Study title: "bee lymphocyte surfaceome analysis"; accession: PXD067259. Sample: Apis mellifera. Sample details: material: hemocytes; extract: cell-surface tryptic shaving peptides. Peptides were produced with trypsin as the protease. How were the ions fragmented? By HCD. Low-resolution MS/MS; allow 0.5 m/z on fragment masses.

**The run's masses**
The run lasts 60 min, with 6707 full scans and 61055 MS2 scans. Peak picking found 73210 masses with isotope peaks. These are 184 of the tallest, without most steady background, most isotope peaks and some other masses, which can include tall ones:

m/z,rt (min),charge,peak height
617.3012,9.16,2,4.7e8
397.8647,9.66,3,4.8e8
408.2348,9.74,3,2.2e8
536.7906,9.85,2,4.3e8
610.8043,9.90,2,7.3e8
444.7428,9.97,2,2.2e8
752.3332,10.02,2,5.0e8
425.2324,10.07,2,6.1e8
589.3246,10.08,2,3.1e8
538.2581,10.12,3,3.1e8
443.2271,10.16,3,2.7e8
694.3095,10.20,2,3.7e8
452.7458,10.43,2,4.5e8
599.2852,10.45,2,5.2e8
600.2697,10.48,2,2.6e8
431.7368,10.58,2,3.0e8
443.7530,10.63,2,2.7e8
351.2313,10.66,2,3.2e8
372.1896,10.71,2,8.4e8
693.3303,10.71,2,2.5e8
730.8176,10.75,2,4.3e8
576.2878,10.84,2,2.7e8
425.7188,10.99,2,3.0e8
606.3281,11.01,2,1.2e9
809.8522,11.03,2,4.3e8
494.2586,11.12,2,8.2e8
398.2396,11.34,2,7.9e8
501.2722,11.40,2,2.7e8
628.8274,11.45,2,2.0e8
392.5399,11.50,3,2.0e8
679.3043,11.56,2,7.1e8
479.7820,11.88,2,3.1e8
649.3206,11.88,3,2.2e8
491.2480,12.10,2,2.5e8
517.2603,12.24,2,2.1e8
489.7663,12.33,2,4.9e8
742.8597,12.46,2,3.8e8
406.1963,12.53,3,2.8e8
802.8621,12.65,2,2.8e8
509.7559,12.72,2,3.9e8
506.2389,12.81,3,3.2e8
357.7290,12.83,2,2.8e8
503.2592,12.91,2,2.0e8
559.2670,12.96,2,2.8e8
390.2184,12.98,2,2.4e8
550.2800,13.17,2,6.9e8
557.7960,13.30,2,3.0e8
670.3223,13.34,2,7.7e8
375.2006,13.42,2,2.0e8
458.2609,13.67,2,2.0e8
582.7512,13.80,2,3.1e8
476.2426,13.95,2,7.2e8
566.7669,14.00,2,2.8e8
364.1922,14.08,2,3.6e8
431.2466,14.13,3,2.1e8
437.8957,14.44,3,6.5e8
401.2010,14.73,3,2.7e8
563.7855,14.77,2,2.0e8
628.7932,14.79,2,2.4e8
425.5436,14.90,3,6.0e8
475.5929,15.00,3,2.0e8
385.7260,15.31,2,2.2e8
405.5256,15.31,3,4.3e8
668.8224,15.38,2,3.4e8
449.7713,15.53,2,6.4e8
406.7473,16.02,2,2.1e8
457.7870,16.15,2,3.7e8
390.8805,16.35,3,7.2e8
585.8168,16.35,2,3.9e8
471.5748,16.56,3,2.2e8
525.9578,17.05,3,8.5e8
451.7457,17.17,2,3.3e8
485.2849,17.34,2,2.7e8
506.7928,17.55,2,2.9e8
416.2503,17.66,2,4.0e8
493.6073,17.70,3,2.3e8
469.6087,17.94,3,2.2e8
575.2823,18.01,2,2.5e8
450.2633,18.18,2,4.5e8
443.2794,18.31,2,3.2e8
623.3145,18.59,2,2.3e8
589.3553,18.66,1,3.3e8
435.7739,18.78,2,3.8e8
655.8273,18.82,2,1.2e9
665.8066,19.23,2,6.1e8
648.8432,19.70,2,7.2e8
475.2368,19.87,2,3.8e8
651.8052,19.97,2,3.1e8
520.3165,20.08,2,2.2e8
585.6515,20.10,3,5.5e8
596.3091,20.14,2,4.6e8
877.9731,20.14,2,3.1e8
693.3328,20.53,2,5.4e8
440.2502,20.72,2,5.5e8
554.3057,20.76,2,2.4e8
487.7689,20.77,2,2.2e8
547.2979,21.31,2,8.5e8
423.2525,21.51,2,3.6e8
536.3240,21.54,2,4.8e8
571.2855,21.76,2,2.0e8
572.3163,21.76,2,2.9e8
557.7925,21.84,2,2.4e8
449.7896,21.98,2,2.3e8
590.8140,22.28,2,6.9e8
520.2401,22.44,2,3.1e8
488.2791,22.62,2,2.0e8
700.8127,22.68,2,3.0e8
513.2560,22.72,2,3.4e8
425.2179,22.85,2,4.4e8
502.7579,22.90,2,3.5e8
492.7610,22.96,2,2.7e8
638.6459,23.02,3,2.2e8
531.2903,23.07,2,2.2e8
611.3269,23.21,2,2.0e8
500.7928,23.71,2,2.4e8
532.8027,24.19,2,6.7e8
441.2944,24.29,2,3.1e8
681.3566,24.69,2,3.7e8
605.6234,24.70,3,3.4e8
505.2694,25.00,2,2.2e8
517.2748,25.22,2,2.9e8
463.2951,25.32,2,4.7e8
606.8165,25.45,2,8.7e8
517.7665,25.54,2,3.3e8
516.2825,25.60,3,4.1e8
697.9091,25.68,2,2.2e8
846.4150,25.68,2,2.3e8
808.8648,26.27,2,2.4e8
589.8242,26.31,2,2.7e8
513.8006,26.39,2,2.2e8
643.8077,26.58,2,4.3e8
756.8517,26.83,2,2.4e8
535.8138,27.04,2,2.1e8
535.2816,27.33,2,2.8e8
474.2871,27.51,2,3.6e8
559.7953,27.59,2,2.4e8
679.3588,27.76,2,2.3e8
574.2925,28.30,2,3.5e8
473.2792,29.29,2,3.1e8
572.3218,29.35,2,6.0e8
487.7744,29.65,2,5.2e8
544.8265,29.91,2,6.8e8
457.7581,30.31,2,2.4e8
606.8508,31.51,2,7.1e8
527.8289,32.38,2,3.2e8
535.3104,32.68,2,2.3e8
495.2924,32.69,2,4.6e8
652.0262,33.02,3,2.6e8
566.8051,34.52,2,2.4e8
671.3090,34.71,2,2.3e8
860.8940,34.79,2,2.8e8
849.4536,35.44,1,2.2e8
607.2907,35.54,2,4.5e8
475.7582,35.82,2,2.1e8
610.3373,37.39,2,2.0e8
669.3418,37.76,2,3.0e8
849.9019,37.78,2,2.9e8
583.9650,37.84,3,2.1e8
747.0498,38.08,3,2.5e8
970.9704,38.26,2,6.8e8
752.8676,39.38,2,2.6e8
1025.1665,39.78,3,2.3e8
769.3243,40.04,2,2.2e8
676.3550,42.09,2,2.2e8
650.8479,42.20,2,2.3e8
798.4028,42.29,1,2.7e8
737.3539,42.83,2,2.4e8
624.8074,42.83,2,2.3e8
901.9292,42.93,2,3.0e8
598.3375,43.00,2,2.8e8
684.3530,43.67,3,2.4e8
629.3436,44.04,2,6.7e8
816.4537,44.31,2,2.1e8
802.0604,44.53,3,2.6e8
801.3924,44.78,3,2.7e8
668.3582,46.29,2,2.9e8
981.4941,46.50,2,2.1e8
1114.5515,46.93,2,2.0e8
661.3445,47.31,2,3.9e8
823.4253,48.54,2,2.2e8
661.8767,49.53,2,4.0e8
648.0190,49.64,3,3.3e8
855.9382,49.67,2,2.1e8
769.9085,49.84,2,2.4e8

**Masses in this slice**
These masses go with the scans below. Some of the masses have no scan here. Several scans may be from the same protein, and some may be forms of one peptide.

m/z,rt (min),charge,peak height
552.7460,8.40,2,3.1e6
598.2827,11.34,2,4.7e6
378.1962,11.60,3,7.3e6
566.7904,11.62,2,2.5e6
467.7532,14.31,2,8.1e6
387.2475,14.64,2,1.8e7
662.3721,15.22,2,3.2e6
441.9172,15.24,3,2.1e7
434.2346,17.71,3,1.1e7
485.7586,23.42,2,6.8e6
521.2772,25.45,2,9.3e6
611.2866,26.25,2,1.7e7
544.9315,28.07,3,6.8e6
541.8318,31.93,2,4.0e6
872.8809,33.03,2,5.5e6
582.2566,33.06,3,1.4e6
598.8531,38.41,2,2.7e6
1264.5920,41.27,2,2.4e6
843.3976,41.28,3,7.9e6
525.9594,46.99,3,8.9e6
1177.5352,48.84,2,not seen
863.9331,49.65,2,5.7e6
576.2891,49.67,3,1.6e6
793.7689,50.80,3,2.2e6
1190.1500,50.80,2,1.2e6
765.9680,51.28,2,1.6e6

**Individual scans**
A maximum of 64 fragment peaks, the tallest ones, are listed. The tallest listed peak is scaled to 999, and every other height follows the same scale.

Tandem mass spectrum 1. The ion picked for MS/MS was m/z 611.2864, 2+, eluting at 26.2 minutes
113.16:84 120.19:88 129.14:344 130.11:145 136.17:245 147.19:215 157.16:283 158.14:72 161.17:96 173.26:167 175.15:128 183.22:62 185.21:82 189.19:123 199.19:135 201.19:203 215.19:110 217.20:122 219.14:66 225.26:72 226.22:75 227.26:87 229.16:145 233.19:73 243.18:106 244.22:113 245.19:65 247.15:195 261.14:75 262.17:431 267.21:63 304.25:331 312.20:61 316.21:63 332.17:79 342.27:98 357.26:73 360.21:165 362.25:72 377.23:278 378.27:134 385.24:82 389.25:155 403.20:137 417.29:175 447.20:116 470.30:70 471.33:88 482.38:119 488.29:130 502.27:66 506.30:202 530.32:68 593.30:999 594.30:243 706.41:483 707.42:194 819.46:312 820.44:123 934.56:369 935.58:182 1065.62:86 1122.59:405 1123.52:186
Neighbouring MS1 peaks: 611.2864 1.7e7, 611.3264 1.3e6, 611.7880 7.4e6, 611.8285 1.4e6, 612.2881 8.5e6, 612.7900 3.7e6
Peptide matches:
- VGMDLLSEDDK	99%
From: UDP-glucose:glycoprotein glucosyltransferase isoform X1 (LOC412198, A0A7M7ISX2)
Peak identities: 147.19 y1, 262.17 y2, 377.23 y3, 506.30 y4, 593.30 y5, 706.41 y6, 819.46 y7, 934.56 y8, 1065.62 y9, 1122.59 y10, 157.16 b2, 403.20 b4, 244.22 y2-H2O, 360.21 y3-NH3, 385.24 b4-H2O, 129.14 a2, 488.29 y4-H2O or a5, 594.30 y5 M+1, 707.42 y6 M+1, 820.44 y7 M+1, 935.58 y8 M+1, 1123.52 y10 M+1

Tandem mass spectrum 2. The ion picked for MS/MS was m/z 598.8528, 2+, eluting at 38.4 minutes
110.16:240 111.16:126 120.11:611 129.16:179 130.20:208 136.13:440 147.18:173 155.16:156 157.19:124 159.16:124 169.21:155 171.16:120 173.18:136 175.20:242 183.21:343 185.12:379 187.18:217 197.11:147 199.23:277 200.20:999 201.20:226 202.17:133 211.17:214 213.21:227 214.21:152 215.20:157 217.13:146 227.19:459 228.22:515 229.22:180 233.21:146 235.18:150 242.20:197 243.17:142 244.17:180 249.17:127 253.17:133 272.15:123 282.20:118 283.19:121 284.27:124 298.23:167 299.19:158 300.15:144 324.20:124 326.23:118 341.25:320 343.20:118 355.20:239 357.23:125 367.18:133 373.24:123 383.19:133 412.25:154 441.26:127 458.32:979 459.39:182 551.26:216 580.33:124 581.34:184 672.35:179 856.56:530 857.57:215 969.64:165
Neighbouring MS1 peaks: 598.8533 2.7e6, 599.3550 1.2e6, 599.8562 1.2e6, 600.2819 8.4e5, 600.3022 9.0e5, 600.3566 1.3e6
Peptide matches:
- NLIAIVDPVSR	99%
From: UDP-glucose:glycoprotein glucosyltransferase isoform X1 (LOC412198, A0A7M7ISX2)
Peak identities: 175.20 y1, 458.32 y4, 672.35 y6, 856.56 y8, 969.64 y9, 228.22 b2, 341.25 b3, 412.25 b4, 157.19 y1-H2O, 244.17 y2-H2O, 441.26 y4-NH3, 211.17 b2-NH3, 324.20 b3-NH3, 200.20 a2, 459.39 y4 M+1, 857.57 y8 M+1

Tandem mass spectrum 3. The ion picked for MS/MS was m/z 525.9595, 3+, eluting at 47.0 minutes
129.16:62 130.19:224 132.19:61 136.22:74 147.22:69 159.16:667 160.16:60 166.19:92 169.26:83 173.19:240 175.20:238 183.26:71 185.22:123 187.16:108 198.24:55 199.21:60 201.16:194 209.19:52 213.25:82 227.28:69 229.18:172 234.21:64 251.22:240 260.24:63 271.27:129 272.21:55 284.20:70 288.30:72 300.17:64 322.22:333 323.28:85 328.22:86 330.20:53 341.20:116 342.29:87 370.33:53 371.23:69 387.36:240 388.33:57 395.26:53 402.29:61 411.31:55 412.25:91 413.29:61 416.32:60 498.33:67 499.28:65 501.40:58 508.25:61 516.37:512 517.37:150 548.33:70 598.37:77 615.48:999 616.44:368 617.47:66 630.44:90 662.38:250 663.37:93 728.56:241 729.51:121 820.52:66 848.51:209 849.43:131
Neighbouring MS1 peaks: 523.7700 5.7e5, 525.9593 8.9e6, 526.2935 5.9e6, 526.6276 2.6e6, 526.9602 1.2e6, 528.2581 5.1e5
Peptide matches:
- IHAPENWLVEVIR	99%
From: UDP-glucose:glycoprotein glucosyltransferase isoform X1 (LOC412198, A0A7M7ISX2)
Peak identities: 175.20 y1, 288.30 y2, 387.36 y3, 516.37 y4, 615.48 y5, 728.56 y6, 251.22 b2, 322.22 b3, 548.33 b5, 662.38 b6, 848.51 b7, 271.27 y2-NH3, 370.33 y3-NH3, 498.33 y4-H2O, 159.16 imm. W, 388.33 y3 M+1, 517.37 y4 M+1, 616.44 y5 M+1, 729.51 y6 M+1, 849.43 b7 M+1

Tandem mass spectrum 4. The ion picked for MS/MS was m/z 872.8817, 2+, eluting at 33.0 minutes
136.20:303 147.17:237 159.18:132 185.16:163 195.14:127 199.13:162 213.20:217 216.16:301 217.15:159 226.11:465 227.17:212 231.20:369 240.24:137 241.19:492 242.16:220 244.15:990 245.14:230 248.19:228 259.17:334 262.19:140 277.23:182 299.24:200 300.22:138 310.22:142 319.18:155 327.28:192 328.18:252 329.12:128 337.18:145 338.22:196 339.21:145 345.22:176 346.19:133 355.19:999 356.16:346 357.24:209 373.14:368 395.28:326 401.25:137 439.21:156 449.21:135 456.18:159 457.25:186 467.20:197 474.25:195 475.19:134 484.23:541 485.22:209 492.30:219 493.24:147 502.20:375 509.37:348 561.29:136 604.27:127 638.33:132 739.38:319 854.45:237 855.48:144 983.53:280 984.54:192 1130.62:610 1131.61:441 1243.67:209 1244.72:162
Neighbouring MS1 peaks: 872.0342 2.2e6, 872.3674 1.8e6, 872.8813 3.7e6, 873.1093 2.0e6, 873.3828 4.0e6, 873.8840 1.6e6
Peptide matches:
- EENEIFEDTENFTK	99%
From: UDP-glucose:glycoprotein glucosyltransferase isoform X1 (LOC412198, A0A7M7ISX2)
Peak identities: 147.17 y1, 248.19 y2, 395.28 y3, 509.37 y4, 638.33 y5, 739.38 y6, 854.45 y7, 983.53 y8, 1130.62 y9, 1243.67 y10, 259.17 b2, 373.14 b3, 502.20 b4, 241.19 b2-H2O, 355.19 b3-H2O, 484.23 b4-H2O, 231.20 a2, 345.22 a3, 474.25 a4, 492.30 y4-NH3 or y8^2, 356.16 b3-H2O M+1, 855.48 y7 M+1, 984.54 y8 M+1, 1131.61 y9 M+1, 1244.72 y10 M+1

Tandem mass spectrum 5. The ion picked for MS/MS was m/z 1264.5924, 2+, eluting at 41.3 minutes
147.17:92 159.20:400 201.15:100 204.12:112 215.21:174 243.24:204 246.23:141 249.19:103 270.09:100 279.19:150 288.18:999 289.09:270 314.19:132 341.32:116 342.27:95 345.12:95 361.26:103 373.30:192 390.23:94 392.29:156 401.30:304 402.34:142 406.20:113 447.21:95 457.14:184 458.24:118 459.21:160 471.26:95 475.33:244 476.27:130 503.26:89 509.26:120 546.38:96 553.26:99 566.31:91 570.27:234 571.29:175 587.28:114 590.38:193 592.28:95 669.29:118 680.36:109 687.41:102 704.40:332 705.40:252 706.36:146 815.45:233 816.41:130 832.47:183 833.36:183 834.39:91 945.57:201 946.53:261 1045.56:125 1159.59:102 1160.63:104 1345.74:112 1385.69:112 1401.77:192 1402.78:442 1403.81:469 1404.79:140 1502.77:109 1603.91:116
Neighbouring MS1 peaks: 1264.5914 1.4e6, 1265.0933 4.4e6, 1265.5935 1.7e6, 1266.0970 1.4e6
Peptide matches:
- SAEIYDFTTVGGQDVLQNDNDVK	99%
From: UDP-glucose:glycoprotein glucosyltransferase isoform X1 (LOC412198, A0A7M7ISX2)
Peak identities: 147.17 y1, 246.23 y2, 361.26 y3, 475.33 y4, 590.38 y5, 704.40 y6, 832.47 y7, 945.57 y8, 1159.59 y10, 1401.77 y13, 159.20 b2, 288.18 b3, 401.30 b4, 687.41 y6-NH3, 815.45 y7-NH3, 546.38 b5-H2O, 373.30 a4, 816.41 y7-NH3 M+1

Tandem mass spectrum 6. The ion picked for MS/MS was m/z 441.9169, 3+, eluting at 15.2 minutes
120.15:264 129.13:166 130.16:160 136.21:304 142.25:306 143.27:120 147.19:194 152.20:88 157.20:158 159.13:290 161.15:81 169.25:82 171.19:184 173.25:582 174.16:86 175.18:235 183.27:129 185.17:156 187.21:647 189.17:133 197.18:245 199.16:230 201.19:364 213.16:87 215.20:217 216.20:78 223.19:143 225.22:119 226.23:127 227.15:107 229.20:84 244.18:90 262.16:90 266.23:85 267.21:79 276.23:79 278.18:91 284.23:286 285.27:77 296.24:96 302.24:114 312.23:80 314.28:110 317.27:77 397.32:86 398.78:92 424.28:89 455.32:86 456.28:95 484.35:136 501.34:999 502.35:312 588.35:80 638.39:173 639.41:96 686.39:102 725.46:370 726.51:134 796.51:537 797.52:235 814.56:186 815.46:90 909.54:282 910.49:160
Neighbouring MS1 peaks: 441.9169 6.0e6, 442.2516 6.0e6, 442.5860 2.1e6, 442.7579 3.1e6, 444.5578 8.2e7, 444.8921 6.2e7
Peptide matches:
- ITSLLASHPQTR	99%
From: UDP-glucose:glycoprotein glucosyltransferase isoform X1 (LOC412198, A0A7M7ISX2)
Peak identities: 175.18 y1, 276.23 y2, 501.34 y4, 638.39 y5, 725.46 y6, 796.51 y7, 398.78 y7^2, 909.54 y8, 455.32 y8^2, 215.20 b2, 302.24 b3, 686.39 b7, 157.20 y1-H2O, 484.35 y4-NH3, 197.18 b2-H2O, 284.23 b3-H2O, 397.32 b4-H2O, 187.21 a2, 502.35 y4 M+1, 639.41 y5 M+1, 726.51 y6 M+1, 797.52 y7 M+1, 910.49 y8 M+1

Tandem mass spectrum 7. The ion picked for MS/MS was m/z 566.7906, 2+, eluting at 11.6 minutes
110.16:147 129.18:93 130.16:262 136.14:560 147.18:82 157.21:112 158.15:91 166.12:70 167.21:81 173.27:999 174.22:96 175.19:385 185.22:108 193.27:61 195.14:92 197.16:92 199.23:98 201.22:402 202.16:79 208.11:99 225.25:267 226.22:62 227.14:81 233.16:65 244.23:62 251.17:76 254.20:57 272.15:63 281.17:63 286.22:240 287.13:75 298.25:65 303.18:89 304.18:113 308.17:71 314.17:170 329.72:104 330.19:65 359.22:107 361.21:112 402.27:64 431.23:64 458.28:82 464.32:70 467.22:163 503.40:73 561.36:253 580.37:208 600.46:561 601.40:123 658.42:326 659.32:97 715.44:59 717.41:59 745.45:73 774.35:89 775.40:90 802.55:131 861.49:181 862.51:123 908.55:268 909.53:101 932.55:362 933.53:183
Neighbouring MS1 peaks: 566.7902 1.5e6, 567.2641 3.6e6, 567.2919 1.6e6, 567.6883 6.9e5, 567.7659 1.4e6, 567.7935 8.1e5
Peptide matches:
- SLASGHLYER	99%
From: UDP-glucose:glycoprotein glucosyltransferase isoform X1 (LOC412198, A0A7M7ISX2)
Peak identities: 175.19 y1, 304.18 y2, 467.22 y3, 580.37 y4, 717.41 y5, 774.35 y6, 861.49 y7, 431.23 y7^2, 932.55 y8, 201.22 b2, 272.15 b3, 359.22 b4, 157.21 y1-H2O, 286.22 y2-H2O, 254.20 b3-H2O, 173.27 a2, 244.23 a3, 110.16 imm. H, 136.14 imm. Y, 862.51 y7 M+1, 933.53 y8 M+1

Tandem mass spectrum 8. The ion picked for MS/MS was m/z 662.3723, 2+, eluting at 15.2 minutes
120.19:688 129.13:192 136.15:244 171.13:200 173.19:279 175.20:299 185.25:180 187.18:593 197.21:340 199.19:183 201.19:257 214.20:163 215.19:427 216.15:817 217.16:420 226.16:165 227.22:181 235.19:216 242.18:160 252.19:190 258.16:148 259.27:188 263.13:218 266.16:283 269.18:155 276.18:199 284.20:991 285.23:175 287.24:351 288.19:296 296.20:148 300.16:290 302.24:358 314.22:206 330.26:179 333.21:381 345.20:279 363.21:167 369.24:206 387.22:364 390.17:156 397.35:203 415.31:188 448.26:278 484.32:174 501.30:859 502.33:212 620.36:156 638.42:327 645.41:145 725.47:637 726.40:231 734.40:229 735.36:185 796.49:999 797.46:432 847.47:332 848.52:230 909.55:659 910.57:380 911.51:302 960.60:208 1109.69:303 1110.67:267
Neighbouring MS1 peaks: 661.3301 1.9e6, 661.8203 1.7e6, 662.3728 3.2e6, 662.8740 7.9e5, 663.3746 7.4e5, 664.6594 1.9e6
Same neutral mass as scan 6, in a different charge state and at about the same time. Shared peaks include scan 6's b3, y1, y2, y4, y5, y6, y7 and y8.
Peptide matches:
- ITSLLASHPQTR	99%
From: UDP-glucose:glycoprotein glucosyltransferase isoform X1 (LOC412198, A0A7M7ISX2)
Peak identities: 175.20 y1, 276.18 y2, 501.30 y4, 638.42 y5, 725.47 y6, 363.21 y6^2, 796.49 y7, 909.55 y8, 1109.69 y10, 215.19 b2, 302.24 b3, 415.31 b4, 259.27 y2-NH3, 484.32 y4-NH3, 620.36 y5-H2O, 197.21 b2-H2O, 284.20 b3-H2O, 397.35 b4-H2O, 187.18 a2, 502.33 y4 M+1, 726.40 y6 M+1, 797.46 y7 M+1, 910.57 y8 M+1, 1110.67 y10 M+1

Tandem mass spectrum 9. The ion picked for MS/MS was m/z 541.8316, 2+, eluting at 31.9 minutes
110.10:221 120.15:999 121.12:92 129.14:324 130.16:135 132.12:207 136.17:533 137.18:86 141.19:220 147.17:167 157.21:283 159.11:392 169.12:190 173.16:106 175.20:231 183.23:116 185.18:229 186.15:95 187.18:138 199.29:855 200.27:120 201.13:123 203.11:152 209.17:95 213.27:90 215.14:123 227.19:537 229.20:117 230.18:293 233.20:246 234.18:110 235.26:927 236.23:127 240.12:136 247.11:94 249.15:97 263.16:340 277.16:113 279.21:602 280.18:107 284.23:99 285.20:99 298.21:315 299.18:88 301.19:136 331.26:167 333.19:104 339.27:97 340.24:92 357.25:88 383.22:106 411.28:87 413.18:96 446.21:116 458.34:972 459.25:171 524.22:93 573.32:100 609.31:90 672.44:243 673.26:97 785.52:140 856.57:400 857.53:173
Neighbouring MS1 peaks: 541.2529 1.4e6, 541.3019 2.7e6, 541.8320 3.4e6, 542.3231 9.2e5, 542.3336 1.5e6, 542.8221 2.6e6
Relative to scan 2, this peptide measures about 114.04 Da lighter. The peaks in common include that scan's y1, y4, y6 and y8. Shifted by that mass: that scan's b3 to 227.19 (b2 here), b4 to 298.21 (b3 here).
Peptide matches:
- LIAIVDPVSR	99%
From: UDP-glucose:glycoprotein glucosyltransferase isoform X1 (LOC412198, A0A7M7ISX2)
Peak identities: 175.20 y1, 458.34 y4, 573.32 y5, 672.44 y6, 785.52 y7, 856.57 y8, 227.19 b2, 298.21 b3, 411.28 b4, 157.21 y1-H2O, 209.17 b2-H2O, 199.29 a2, 459.25 y4 M+1, 673.26 y6 M+1, 857.53 y8 M+1

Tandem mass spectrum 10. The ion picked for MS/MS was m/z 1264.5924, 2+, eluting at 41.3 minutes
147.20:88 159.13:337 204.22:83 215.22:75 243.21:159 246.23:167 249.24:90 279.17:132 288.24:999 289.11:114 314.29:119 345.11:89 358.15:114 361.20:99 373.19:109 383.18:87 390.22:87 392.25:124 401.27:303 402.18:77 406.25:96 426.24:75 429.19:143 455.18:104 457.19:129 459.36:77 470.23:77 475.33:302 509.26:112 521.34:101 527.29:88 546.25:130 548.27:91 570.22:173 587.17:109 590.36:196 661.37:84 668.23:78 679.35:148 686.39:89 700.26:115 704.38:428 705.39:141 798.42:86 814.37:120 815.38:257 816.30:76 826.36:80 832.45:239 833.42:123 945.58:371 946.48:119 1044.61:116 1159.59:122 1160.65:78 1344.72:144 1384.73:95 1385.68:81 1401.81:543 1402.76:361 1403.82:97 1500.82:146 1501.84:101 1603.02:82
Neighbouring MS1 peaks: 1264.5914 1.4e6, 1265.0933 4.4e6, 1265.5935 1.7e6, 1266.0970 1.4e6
Same precursor as scan 5 and at about the same time. Recurring here: that scan's y3, y4, y5, y6, y7, y8, y10 and y13.
Peptide matches:
- SAEIYDFTTVGGQDVLQNDNDVK	99%
From: UDP-glucose:glycoprotein glucosyltransferase isoform X1 (LOC412198, A0A7M7ISX2)
Peak identities: 147.20 y1, 246.23 y2, 361.20 y3, 475.33 y4, 590.36 y5, 704.38 y6, 832.45 y7, 945.58 y8, 1044.61 y9, 1159.59 y10, 1344.72 y12, 1401.81 y13, 1500.82 y14, 159.13 b2, 288.24 b3, 401.27 b4, 679.35 b6, 826.36 b7, 686.39 y6-H2O, 814.37 y7-H2O, 815.38 y7-NH3, 1384.73 y13-NH3, 383.18 b4-H2O, 546.25 b5-H2O, 661.37 b6-H2O, 373.19 a4, 798.42 a7, 402.18 b4 M+1, 705.39 y6 M+1, 816.30 y7-NH3 M+1, 833.42 y7 M+1, 946.48 y8 M+1, 1160.65 y10 M+1, 1385.68 y13-NH3 M+1, 1402.76 y13 M+1, 1501.84 y14 M+1

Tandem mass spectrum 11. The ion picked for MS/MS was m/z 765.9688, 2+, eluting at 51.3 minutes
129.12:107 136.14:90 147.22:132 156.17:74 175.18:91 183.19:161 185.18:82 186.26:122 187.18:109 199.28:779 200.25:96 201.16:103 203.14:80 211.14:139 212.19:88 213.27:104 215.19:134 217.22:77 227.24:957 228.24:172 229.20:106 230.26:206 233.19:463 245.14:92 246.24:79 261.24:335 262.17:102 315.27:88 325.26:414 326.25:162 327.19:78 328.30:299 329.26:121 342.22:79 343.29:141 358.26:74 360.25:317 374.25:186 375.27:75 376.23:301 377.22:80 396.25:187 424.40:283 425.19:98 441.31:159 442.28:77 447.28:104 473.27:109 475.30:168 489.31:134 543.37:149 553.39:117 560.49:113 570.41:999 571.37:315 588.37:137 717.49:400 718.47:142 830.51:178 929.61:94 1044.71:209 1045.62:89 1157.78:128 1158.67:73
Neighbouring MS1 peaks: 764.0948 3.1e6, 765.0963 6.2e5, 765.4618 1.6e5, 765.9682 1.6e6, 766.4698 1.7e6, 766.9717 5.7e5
Peptide matches:
- ILFLDVLFPLNVK	99%
From: UDP-glucose:glycoprotein glucosyltransferase isoform X1 (LOC412198, A0A7M7ISX2)
Peak identities: 147.22 y1, 246.24 y2, 360.25 y3, 473.27 y4, 570.41 y5, 717.49 y6, 830.51 y7, 929.61 y8, 1044.71 y9, 1157.78 y10, 227.24 b2, 374.25 b3, 129.12 y1-H2O, 342.22 y3-H2O, 343.29 y3-NH3, 553.39 y5-NH3, 199.28 a2, 571.37 y5 M+1, 718.47 y6 M+1, 1045.62 y9 M+1, 1158.67 y10 M+1

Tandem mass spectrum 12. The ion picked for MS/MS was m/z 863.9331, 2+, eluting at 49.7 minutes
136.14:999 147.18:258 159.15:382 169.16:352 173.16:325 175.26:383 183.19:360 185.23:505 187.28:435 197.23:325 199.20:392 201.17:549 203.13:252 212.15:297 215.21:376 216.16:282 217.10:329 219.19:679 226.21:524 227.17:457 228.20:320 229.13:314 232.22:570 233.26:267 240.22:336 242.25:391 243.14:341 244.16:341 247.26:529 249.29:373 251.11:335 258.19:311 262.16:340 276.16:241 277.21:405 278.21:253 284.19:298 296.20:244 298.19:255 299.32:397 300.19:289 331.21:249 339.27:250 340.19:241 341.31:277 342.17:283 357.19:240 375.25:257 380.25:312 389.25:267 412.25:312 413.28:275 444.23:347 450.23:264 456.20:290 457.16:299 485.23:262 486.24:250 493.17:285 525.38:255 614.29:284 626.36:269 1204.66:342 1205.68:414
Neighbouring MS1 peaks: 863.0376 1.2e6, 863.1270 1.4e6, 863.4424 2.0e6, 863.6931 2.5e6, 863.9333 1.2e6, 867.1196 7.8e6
Peptide matches:
- FVFEPQLQFFPDGR	90%
From: UDP-glucose:glycoprotein glucosyltransferase isoform X1 (LOC412198, A0A7M7ISX2)
Peak identities: 175.26 y1, 232.22 y2, 444.23 y4, 1204.66 y10, 247.26 b2, 219.19 a2

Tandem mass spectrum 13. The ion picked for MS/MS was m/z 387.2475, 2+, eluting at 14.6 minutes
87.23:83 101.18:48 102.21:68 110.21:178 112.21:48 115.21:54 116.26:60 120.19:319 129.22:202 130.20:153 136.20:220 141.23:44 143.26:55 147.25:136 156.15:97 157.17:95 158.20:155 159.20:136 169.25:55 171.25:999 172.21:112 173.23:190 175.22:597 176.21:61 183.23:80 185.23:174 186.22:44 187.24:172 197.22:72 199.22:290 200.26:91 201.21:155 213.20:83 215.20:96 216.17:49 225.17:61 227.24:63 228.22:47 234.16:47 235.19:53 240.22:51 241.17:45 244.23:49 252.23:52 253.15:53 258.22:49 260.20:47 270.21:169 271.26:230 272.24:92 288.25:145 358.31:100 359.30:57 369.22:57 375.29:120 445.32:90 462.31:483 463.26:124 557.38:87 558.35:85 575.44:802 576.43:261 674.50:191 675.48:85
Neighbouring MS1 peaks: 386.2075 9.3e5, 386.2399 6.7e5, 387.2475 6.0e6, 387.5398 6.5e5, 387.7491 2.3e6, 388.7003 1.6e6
Peptide matches:
- VVISSLR	98%
From: UDP-glucose:glycoprotein glucosyltransferase isoform X1 (LOC412198, A0A7M7ISX2)
Peak identities: 175.22 y1, 288.25 y2, 375.29 y3, 462.31 y4, 575.44 y5, 674.50 y6, 199.22 b2, 158.20 y1-NH3, 270.21 y2-H2O, 271.26 y2-NH3, 358.31 y3-NH3, 445.32 y4-NH3, 557.38 y5-H2O, 171.25 a2, 463.26 y4 M+1, 576.43 y5 M+1, 675.48 y6 M+1

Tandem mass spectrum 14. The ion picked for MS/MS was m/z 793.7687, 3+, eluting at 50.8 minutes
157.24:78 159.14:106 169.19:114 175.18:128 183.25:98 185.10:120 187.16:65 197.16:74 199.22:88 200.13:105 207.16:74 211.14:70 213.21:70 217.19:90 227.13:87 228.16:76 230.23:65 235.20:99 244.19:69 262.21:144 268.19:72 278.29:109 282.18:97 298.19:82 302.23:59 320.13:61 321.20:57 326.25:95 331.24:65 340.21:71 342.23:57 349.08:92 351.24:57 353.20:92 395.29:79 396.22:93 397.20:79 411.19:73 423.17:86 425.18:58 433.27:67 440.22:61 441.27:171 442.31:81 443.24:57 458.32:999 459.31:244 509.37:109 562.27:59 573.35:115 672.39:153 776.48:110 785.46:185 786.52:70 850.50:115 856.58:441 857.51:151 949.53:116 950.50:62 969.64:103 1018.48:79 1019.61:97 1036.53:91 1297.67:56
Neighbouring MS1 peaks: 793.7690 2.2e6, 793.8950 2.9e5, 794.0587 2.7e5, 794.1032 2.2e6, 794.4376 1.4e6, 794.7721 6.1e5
Compared with scan 2, the neutral mass is about 1182.59 Da heavier. Shared peaks include scan 2's y1, y4, y6, y8 and y9.
Peptide matches:
- IPAINPDEVSFNLIAIVDPVSR	99%
From: UDP-glucose:glycoprotein glucosyltransferase isoform X1 (LOC412198, A0A7M7ISX2)
Peak identities: 175.18 y1, 262.21 y2, 458.32 y4, 573.35 y5, 672.39 y6, 785.46 y7, 856.58 y8, 969.64 y9, 211.14 b2, 282.18 b3, 395.29 b4, 509.37 b5, 850.50 b8, 949.53 b9, 1036.53 b10, 1297.67 b12, 157.24 y1-H2O, 244.19 y2-H2O, 440.22 y4-H2O, 441.27 y4-NH3, 1018.48 b10-H2O, 1019.61 b10-NH3, 183.25 a2, 459.31 y4 M+1, 786.52 y7 M+1, 857.51 y8 M+1, 950.50 b9 M+1

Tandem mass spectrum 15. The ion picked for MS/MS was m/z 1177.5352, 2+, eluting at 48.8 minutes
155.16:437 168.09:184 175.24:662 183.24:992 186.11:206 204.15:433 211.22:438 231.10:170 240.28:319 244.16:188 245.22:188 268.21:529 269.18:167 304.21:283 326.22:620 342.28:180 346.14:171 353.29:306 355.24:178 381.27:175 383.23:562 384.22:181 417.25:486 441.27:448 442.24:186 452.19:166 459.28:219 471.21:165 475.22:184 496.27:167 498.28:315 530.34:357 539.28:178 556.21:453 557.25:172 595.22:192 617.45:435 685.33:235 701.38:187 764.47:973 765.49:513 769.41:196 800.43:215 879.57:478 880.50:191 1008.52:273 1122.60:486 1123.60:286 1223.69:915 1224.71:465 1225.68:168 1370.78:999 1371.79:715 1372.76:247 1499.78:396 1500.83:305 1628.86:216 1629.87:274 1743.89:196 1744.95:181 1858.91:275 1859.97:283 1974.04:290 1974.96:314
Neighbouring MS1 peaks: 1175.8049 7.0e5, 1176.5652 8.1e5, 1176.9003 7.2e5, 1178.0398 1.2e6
Peptide matches:
- IGPLDDDEEFTNEDFSLLER	99%
From: UDP-glucose:glycoprotein glucosyltransferase isoform X1 (LOC412198, A0A7M7ISX2)
Peak identities: 175.24 y1, 304.21 y2, 417.25 y3, 530.34 y4, 617.45 y5, 764.47 y6, 879.57 y7, 1008.52 y8, 1122.60 y9, 1223.69 y10, 1370.78 y11, 1499.78 y12, 1628.86 y13, 1743.89 y14, 1858.91 y15, 1974.04 y16, 268.21 b3, 381.27 b4, 496.27 b5, 240.28 a3, 353.29 a4, 765.49 y6 M+1, 880.50 y7 M+1, 1123.60 y9 M+1, 1224.71 y10 M+1, 1371.79 y11 M+1, 1500.83 y12 M+1, 1744.95 y14 M+1, 1859.97 y15 M+1, 1974.96 y16 M+1

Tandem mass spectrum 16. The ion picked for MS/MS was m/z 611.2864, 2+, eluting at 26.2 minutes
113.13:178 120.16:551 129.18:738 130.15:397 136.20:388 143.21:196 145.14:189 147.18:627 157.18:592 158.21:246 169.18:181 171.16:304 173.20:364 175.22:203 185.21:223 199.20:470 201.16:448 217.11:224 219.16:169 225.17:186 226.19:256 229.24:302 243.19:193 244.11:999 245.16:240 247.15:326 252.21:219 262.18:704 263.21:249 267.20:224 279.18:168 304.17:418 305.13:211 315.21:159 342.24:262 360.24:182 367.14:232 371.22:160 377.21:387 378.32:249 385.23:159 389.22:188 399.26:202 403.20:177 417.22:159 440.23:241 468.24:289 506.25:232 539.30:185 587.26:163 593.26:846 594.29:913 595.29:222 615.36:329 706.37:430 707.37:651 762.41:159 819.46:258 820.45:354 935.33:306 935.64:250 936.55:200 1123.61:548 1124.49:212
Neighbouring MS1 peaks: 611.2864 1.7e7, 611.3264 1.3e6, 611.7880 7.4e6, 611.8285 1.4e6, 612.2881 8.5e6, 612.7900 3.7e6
Same precursor as scan 1 and at about the same time. Recurring here: that scan's b4, y1, y2, y3, y4, y5, y6 and y7.
Peptide matches:
- VGMDLLSEDDK	99%
From: UDP-glucose:glycoprotein glucosyltransferase isoform X1 (LOC412198, A0A7M7ISX2)
Peak identities: 147.18 y1, 262.18 y2, 377.21 y3, 506.25 y4, 593.26 y5, 706.37 y6, 819.46 y7, 157.18 b2, 403.20 b4, 360.24 y3-NH3, 385.23 b4-H2O, 129.18 a2

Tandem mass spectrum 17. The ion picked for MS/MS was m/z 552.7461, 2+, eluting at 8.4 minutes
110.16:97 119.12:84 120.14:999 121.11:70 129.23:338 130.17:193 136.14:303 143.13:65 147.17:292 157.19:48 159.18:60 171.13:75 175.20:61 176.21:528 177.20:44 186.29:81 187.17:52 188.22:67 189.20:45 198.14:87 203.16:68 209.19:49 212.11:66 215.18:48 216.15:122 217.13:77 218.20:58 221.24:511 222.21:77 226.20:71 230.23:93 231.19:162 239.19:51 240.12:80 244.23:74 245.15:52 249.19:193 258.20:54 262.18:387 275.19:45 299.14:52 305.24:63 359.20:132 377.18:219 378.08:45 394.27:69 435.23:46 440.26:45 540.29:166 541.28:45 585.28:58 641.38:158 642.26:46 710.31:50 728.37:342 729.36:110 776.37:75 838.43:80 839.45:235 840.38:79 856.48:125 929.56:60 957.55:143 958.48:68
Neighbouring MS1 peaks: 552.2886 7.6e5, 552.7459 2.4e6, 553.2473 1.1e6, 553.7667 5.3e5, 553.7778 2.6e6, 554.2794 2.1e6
Peptide matches:
- FTQSTYDDK	99%
From: UDP-glucose:glycoprotein glucosyltransferase isoform X1 (LOC412198, A0A7M7ISX2)
Peak identities: 147.17 y1, 262.18 y2, 540.29 y4, 641.38 y5, 728.37 y6, 856.48 y7, 957.55 y8, 249.19 b2, 958.48 b8, 129.23 y1-H2O, 244.23 y2-H2O, 838.43 y7-H2O, 839.45 y7-NH3, 231.19 b2-H2O, 221.24 a2, 359.20 b3-H2O or y3-H2O, 377.18 y3 or b3, 136.14 imm. Y, 541.28 y4 M+1, 642.26 y5 M+1, 729.36 y6 M+1, 840.38 y7-NH3 M+1

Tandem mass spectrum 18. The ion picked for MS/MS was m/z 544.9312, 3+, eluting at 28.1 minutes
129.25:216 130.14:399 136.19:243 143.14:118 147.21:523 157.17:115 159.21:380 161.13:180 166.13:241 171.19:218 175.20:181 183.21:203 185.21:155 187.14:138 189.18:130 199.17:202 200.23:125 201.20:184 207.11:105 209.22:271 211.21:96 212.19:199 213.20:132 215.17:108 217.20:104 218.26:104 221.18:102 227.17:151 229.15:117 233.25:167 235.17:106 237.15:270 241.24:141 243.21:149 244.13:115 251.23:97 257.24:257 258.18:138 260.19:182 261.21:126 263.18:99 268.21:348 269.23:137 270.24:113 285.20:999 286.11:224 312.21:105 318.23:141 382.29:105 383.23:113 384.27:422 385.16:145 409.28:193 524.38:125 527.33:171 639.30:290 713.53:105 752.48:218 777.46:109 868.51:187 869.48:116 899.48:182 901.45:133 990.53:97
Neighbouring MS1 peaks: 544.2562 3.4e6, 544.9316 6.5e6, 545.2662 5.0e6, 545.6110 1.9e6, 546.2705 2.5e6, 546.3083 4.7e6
Peptide matches:
- FHVPFHGDDYSAIK	99%
From: UDP-glucose:glycoprotein glucosyltransferase isoform X1 (LOC412198, A0A7M7ISX2)
Peak identities: 147.21 y1, 260.19 y2, 166.13 y3^2, 868.51 y8, 285.20 b2, 143.14 b2^2, 384.27 b3, 241.24 b4^2, 383.23 b6^2, 130.14 y1-NH3, 243.21 y2-NH3, 257.24 a2, 136.19 imm. Y, 385.16 b3 M+1, 869.48 y8 M+1

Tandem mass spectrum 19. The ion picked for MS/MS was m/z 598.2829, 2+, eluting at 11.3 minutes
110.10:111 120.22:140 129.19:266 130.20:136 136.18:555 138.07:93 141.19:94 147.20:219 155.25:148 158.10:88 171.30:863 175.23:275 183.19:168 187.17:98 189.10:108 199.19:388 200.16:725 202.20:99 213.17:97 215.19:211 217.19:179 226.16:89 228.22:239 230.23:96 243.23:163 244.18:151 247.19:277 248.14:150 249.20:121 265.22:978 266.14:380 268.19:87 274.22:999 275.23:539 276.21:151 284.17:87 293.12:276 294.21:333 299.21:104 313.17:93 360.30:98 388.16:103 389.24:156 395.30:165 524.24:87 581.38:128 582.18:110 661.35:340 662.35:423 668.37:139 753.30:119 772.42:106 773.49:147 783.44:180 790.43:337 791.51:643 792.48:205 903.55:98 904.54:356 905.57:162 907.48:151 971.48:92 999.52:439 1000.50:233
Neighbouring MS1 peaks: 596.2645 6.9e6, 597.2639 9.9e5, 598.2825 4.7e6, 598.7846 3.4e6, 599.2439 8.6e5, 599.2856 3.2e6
Peptide matches:
- EYIESNADVR	99%
From: UDP-glucose:glycoprotein glucosyltransferase isoform X1 (LOC412198, A0A7M7ISX2)
Peak identities: 175.23 y1, 274.22 y2, 389.24 y3, 661.35 y6, 790.43 y7, 903.55 y8, 293.12 b2, 158.10 y1-NH3, 772.42 y7-H2O, 388.16 b3-H2O, 265.22 a2, 136.18 imm. Y

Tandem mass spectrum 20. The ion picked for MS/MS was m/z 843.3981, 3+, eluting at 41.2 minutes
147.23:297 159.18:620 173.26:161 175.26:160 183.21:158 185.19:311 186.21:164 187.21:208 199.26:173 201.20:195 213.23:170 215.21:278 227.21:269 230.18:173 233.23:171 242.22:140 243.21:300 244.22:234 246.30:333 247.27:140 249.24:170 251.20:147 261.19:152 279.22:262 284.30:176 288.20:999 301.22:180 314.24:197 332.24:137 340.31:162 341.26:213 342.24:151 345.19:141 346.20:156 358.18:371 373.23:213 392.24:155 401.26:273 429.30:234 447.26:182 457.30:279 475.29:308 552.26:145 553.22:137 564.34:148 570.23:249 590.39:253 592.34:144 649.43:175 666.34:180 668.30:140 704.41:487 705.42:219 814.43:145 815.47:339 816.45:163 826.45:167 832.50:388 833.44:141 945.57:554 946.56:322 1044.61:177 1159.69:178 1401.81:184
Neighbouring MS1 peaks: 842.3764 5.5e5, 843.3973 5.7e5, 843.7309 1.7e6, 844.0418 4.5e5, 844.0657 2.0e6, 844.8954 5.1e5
Same neutral mass as scan 5, at another charge and at about the same time. Shared peaks include scan 5's y2, y4, y5, y6, y7, y8, y10 and y13.
Peptide matches:
- SAEIYDFTTVGGQDVLQNDNDVK	99%
From: UDP-glucose:glycoprotein glucosyltransferase isoform X1 (LOC412198, A0A7M7ISX2)
Peak identities: 147.23 y1, 246.30 y2, 475.29 y4, 590.39 y5, 704.41 y6, 832.50 y7, 945.57 y8, 1044.61 y9, 1159.69 y10, 1401.81 y13, 159.18 b2, 288.20 b3, 401.26 b4, 564.34 b5, 826.45 b7, 457.30 y4-H2O, 814.43 y7-H2O, 815.47 y7-NH3, 705.42 y6 M+1, 816.45 y7-NH3 M+1, 833.44 y7 M+1, 946.56 y8 M+1

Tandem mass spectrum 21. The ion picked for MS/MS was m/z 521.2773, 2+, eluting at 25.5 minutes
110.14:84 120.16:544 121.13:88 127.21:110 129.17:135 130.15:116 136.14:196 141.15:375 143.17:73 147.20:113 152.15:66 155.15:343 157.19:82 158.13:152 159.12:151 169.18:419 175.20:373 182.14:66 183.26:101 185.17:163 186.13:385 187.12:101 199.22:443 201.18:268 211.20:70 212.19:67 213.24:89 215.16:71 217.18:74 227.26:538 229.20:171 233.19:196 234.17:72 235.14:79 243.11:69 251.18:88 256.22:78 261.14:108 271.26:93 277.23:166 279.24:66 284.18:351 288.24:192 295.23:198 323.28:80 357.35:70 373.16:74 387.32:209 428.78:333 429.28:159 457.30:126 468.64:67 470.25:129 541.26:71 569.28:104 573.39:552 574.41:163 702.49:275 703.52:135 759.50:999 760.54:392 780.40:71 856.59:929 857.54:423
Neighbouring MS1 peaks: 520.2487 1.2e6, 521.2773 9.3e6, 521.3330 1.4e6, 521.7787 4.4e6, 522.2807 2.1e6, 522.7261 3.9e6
Peptide matches:
- ANPGEWVLR	99%
From: UDP-glucose:glycoprotein glucosyltransferase isoform X1 (LOC412198, A0A7M7ISX2)
Peak identities: 175.20 y1, 288.24 y2, 387.32 y3, 573.39 y4, 702.49 y5, 759.50 y6, 856.59 y7, 428.78 y7^2, 186.13 b2, 157.19 y1-H2O, 271.26 y2-NH3, 169.18 b2-NH3, 323.28 b4-NH3, 158.13 a2 or y1-NH3, 159.12 imm. W, 574.41 y4 M+1, 703.52 y5 M+1, 760.54 y6 M+1, 857.54 y7 M+1

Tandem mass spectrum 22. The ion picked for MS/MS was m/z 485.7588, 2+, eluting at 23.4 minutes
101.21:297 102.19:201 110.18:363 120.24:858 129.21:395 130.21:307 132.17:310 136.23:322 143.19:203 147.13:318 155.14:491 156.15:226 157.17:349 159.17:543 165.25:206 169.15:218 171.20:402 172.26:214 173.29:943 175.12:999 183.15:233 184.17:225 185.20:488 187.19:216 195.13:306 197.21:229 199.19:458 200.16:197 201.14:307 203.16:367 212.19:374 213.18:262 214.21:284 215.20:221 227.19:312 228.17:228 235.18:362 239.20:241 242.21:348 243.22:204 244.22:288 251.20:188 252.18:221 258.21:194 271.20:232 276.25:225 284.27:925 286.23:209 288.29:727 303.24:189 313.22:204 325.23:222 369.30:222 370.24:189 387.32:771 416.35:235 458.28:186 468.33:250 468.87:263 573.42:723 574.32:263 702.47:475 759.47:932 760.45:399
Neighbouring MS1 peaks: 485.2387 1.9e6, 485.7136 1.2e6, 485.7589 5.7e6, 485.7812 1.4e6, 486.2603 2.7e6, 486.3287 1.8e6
Against scan 21, the neutral mass is about 71.04 Da lighter. Shared peaks include that scan's y1, y2, y3, y4, y5 and y6.
Peptide matches:
- NPGEWVLR	99%
From: UDP-glucose:glycoprotein glucosyltransferase isoform X1 (LOC412198, A0A7M7ISX2)
Peak identities: 175.12 y1, 288.29 y2, 387.32 y3, 573.42 y4, 702.47 y5, 759.47 y6, 212.19 b2, 157.17 y1-H2O, 271.20 y2-NH3, 369.30 y3-H2O, 195.13 b2-NH3, 251.20 b3-H2O, 252.18 b3-NH3, 159.17 imm. W, 574.32 y4 M+1, 760.45 y6 M+1

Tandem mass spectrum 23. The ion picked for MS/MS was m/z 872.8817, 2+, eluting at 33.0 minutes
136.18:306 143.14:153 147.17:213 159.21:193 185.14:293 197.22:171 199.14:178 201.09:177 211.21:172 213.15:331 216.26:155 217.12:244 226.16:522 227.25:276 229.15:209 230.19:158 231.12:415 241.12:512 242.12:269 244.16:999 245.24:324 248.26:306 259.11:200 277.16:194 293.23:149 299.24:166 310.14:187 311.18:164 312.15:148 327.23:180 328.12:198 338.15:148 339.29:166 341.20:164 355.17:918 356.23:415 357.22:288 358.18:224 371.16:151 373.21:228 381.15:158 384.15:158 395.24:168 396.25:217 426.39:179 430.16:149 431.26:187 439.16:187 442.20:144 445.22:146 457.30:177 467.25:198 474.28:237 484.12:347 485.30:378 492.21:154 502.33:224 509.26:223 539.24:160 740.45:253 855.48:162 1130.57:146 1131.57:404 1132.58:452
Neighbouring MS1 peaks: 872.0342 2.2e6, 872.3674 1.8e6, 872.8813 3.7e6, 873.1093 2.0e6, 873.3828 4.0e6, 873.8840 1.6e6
Same precursor as scan 4 and at about the same time. Recurring here: that scan's b2, b3, b4, y1, y2, y3, y4 and y9.
Peptide matches:
- EENEIFEDTENFTK	99%
From: UDP-glucose:glycoprotein glucosyltransferase isoform X1 (LOC412198, A0A7M7ISX2)
Peak identities: 147.17 y1, 248.26 y2, 395.24 y3, 509.26 y4, 1130.57 y9, 259.11 b2, 373.21 b3, 502.33 b4, 241.12 b2-H2O, 355.17 b3-H2O, 484.12 b4-H2O, 485.30 b4-NH3, 231.12 a2, 474.28 a4, 492.21 y8^2 or y4-NH3

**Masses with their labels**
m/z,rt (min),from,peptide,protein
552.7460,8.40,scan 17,FTQSTYDDK,UDP-glucose:glycoprotein glucosyltransferase isoform X1 (A0A7M7ISX2)
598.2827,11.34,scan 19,EYIESNADVR,UDP-glucose:glycoprotein glucosyltransferase isoform X1 (A0A7M7ISX2)
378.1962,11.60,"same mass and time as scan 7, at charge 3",SLASGHLYER,UDP-glucose:glycoprotein glucosyltransferase isoform X1 (A0A7M7ISX2)
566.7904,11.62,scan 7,SLASGHLYER,UDP-glucose:glycoprotein glucosyltransferase isoform X1 (A0A7M7ISX2)
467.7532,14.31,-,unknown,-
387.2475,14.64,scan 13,VVISSLR,UDP-glucose:glycoprotein glucosyltransferase isoform X1 (A0A7M7ISX2)
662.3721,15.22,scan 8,ITSLLASHPQTR,UDP-glucose:glycoprotein glucosyltransferase isoform X1 (A0A7M7ISX2)
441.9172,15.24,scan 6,ITSLLASHPQTR,UDP-glucose:glycoprotein glucosyltransferase isoform X1 (A0A7M7ISX2)
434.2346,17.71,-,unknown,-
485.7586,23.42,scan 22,NPGEWVLR,UDP-glucose:glycoprotein glucosyltransferase isoform X1 (A0A7M7ISX2)
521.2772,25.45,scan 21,ANPGEWVLR,UDP-glucose:glycoprotein glucosyltransferase isoform X1 (A0A7M7ISX2)
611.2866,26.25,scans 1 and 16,VGMDLLSEDDK,UDP-glucose:glycoprotein glucosyltransferase isoform X1 (A0A7M7ISX2)
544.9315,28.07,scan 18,FHVPFHGDDYSAIK,UDP-glucose:glycoprotein glucosyltransferase isoform X1 (A0A7M7ISX2)
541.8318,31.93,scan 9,LIAIVDPVSR,UDP-glucose:glycoprotein glucosyltransferase isoform X1 (A0A7M7ISX2)
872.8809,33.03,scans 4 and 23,EENEIFEDTENFTK,UDP-glucose:glycoprotein glucosyltransferase isoform X1 (A0A7M7ISX2)
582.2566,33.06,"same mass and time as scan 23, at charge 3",EENEIFEDTENFTK,UDP-glucose:glycoprotein glucosyltransferase isoform X1 (A0A7M7ISX2)
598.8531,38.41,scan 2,NLIAIVDPVSR,UDP-glucose:glycoprotein glucosyltransferase isoform X1 (A0A7M7ISX2)
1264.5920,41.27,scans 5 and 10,SAEIYDFTTVGGQDVLQNDNDVK,UDP-glucose:glycoprotein glucosyltransferase isoform X1 (A0A7M7ISX2)
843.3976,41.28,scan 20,SAEIYDFTTVGGQDVLQNDNDVK,UDP-glucose:glycoprotein glucosyltransferase isoform X1 (A0A7M7ISX2)
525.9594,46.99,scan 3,IHAPENWLVEVIR,UDP-glucose:glycoprotein glucosyltransferase isoform X1 (A0A7M7ISX2)
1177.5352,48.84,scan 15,IGPLDDDEEFTNEDFSLLER,UDP-glucose:glycoprotein glucosyltransferase isoform X1 (A0A7M7ISX2)
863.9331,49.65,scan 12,FVFEPQLQFFPDGR,UDP-glucose:glycoprotein glucosyltransferase isoform X1 (A0A7M7ISX2)
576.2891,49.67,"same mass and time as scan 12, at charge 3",FVFEPQLQFFPDGR,UDP-glucose:glycoprotein glucosyltransferase isoform X1 (A0A7M7ISX2)
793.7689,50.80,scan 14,IPAINPDEVSFNLIAIVDPVSR,UDP-glucose:glycoprotein glucosyltransferase isoform X1 (A0A7M7ISX2)
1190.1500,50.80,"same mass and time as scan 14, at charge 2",IPAINPDEVSFNLIAIVDPVSR,UDP-glucose:glycoprotein glucosyltransferase isoform X1 (A0A7M7ISX2)
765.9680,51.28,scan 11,ILFLDVLFPLNVK,UDP-glucose:glycoprotein glucosyltransferase isoform X1 (A0A7M7ISX2)

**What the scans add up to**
- Scans 1, 2, 3, 4, 5, 6, 7, 8, 9, 10, 11, 12, 13, 14, 15, 16, 17, 18, 19, 20, 21, 22 and 23: 18 peptides of UDP-glucose:glycoprotein glucosyltransferase isoform X1 (LOC412198, A0A7M7ISX2). These scans cover residues 798-807, 907-935, 964-975, 978-1013, 1054-1067, 1088-1100, 1172-1180, 1186-1215, 1230-1240, 1269-1278, 1349-1361 and 1546-1559 of its 1563 residues.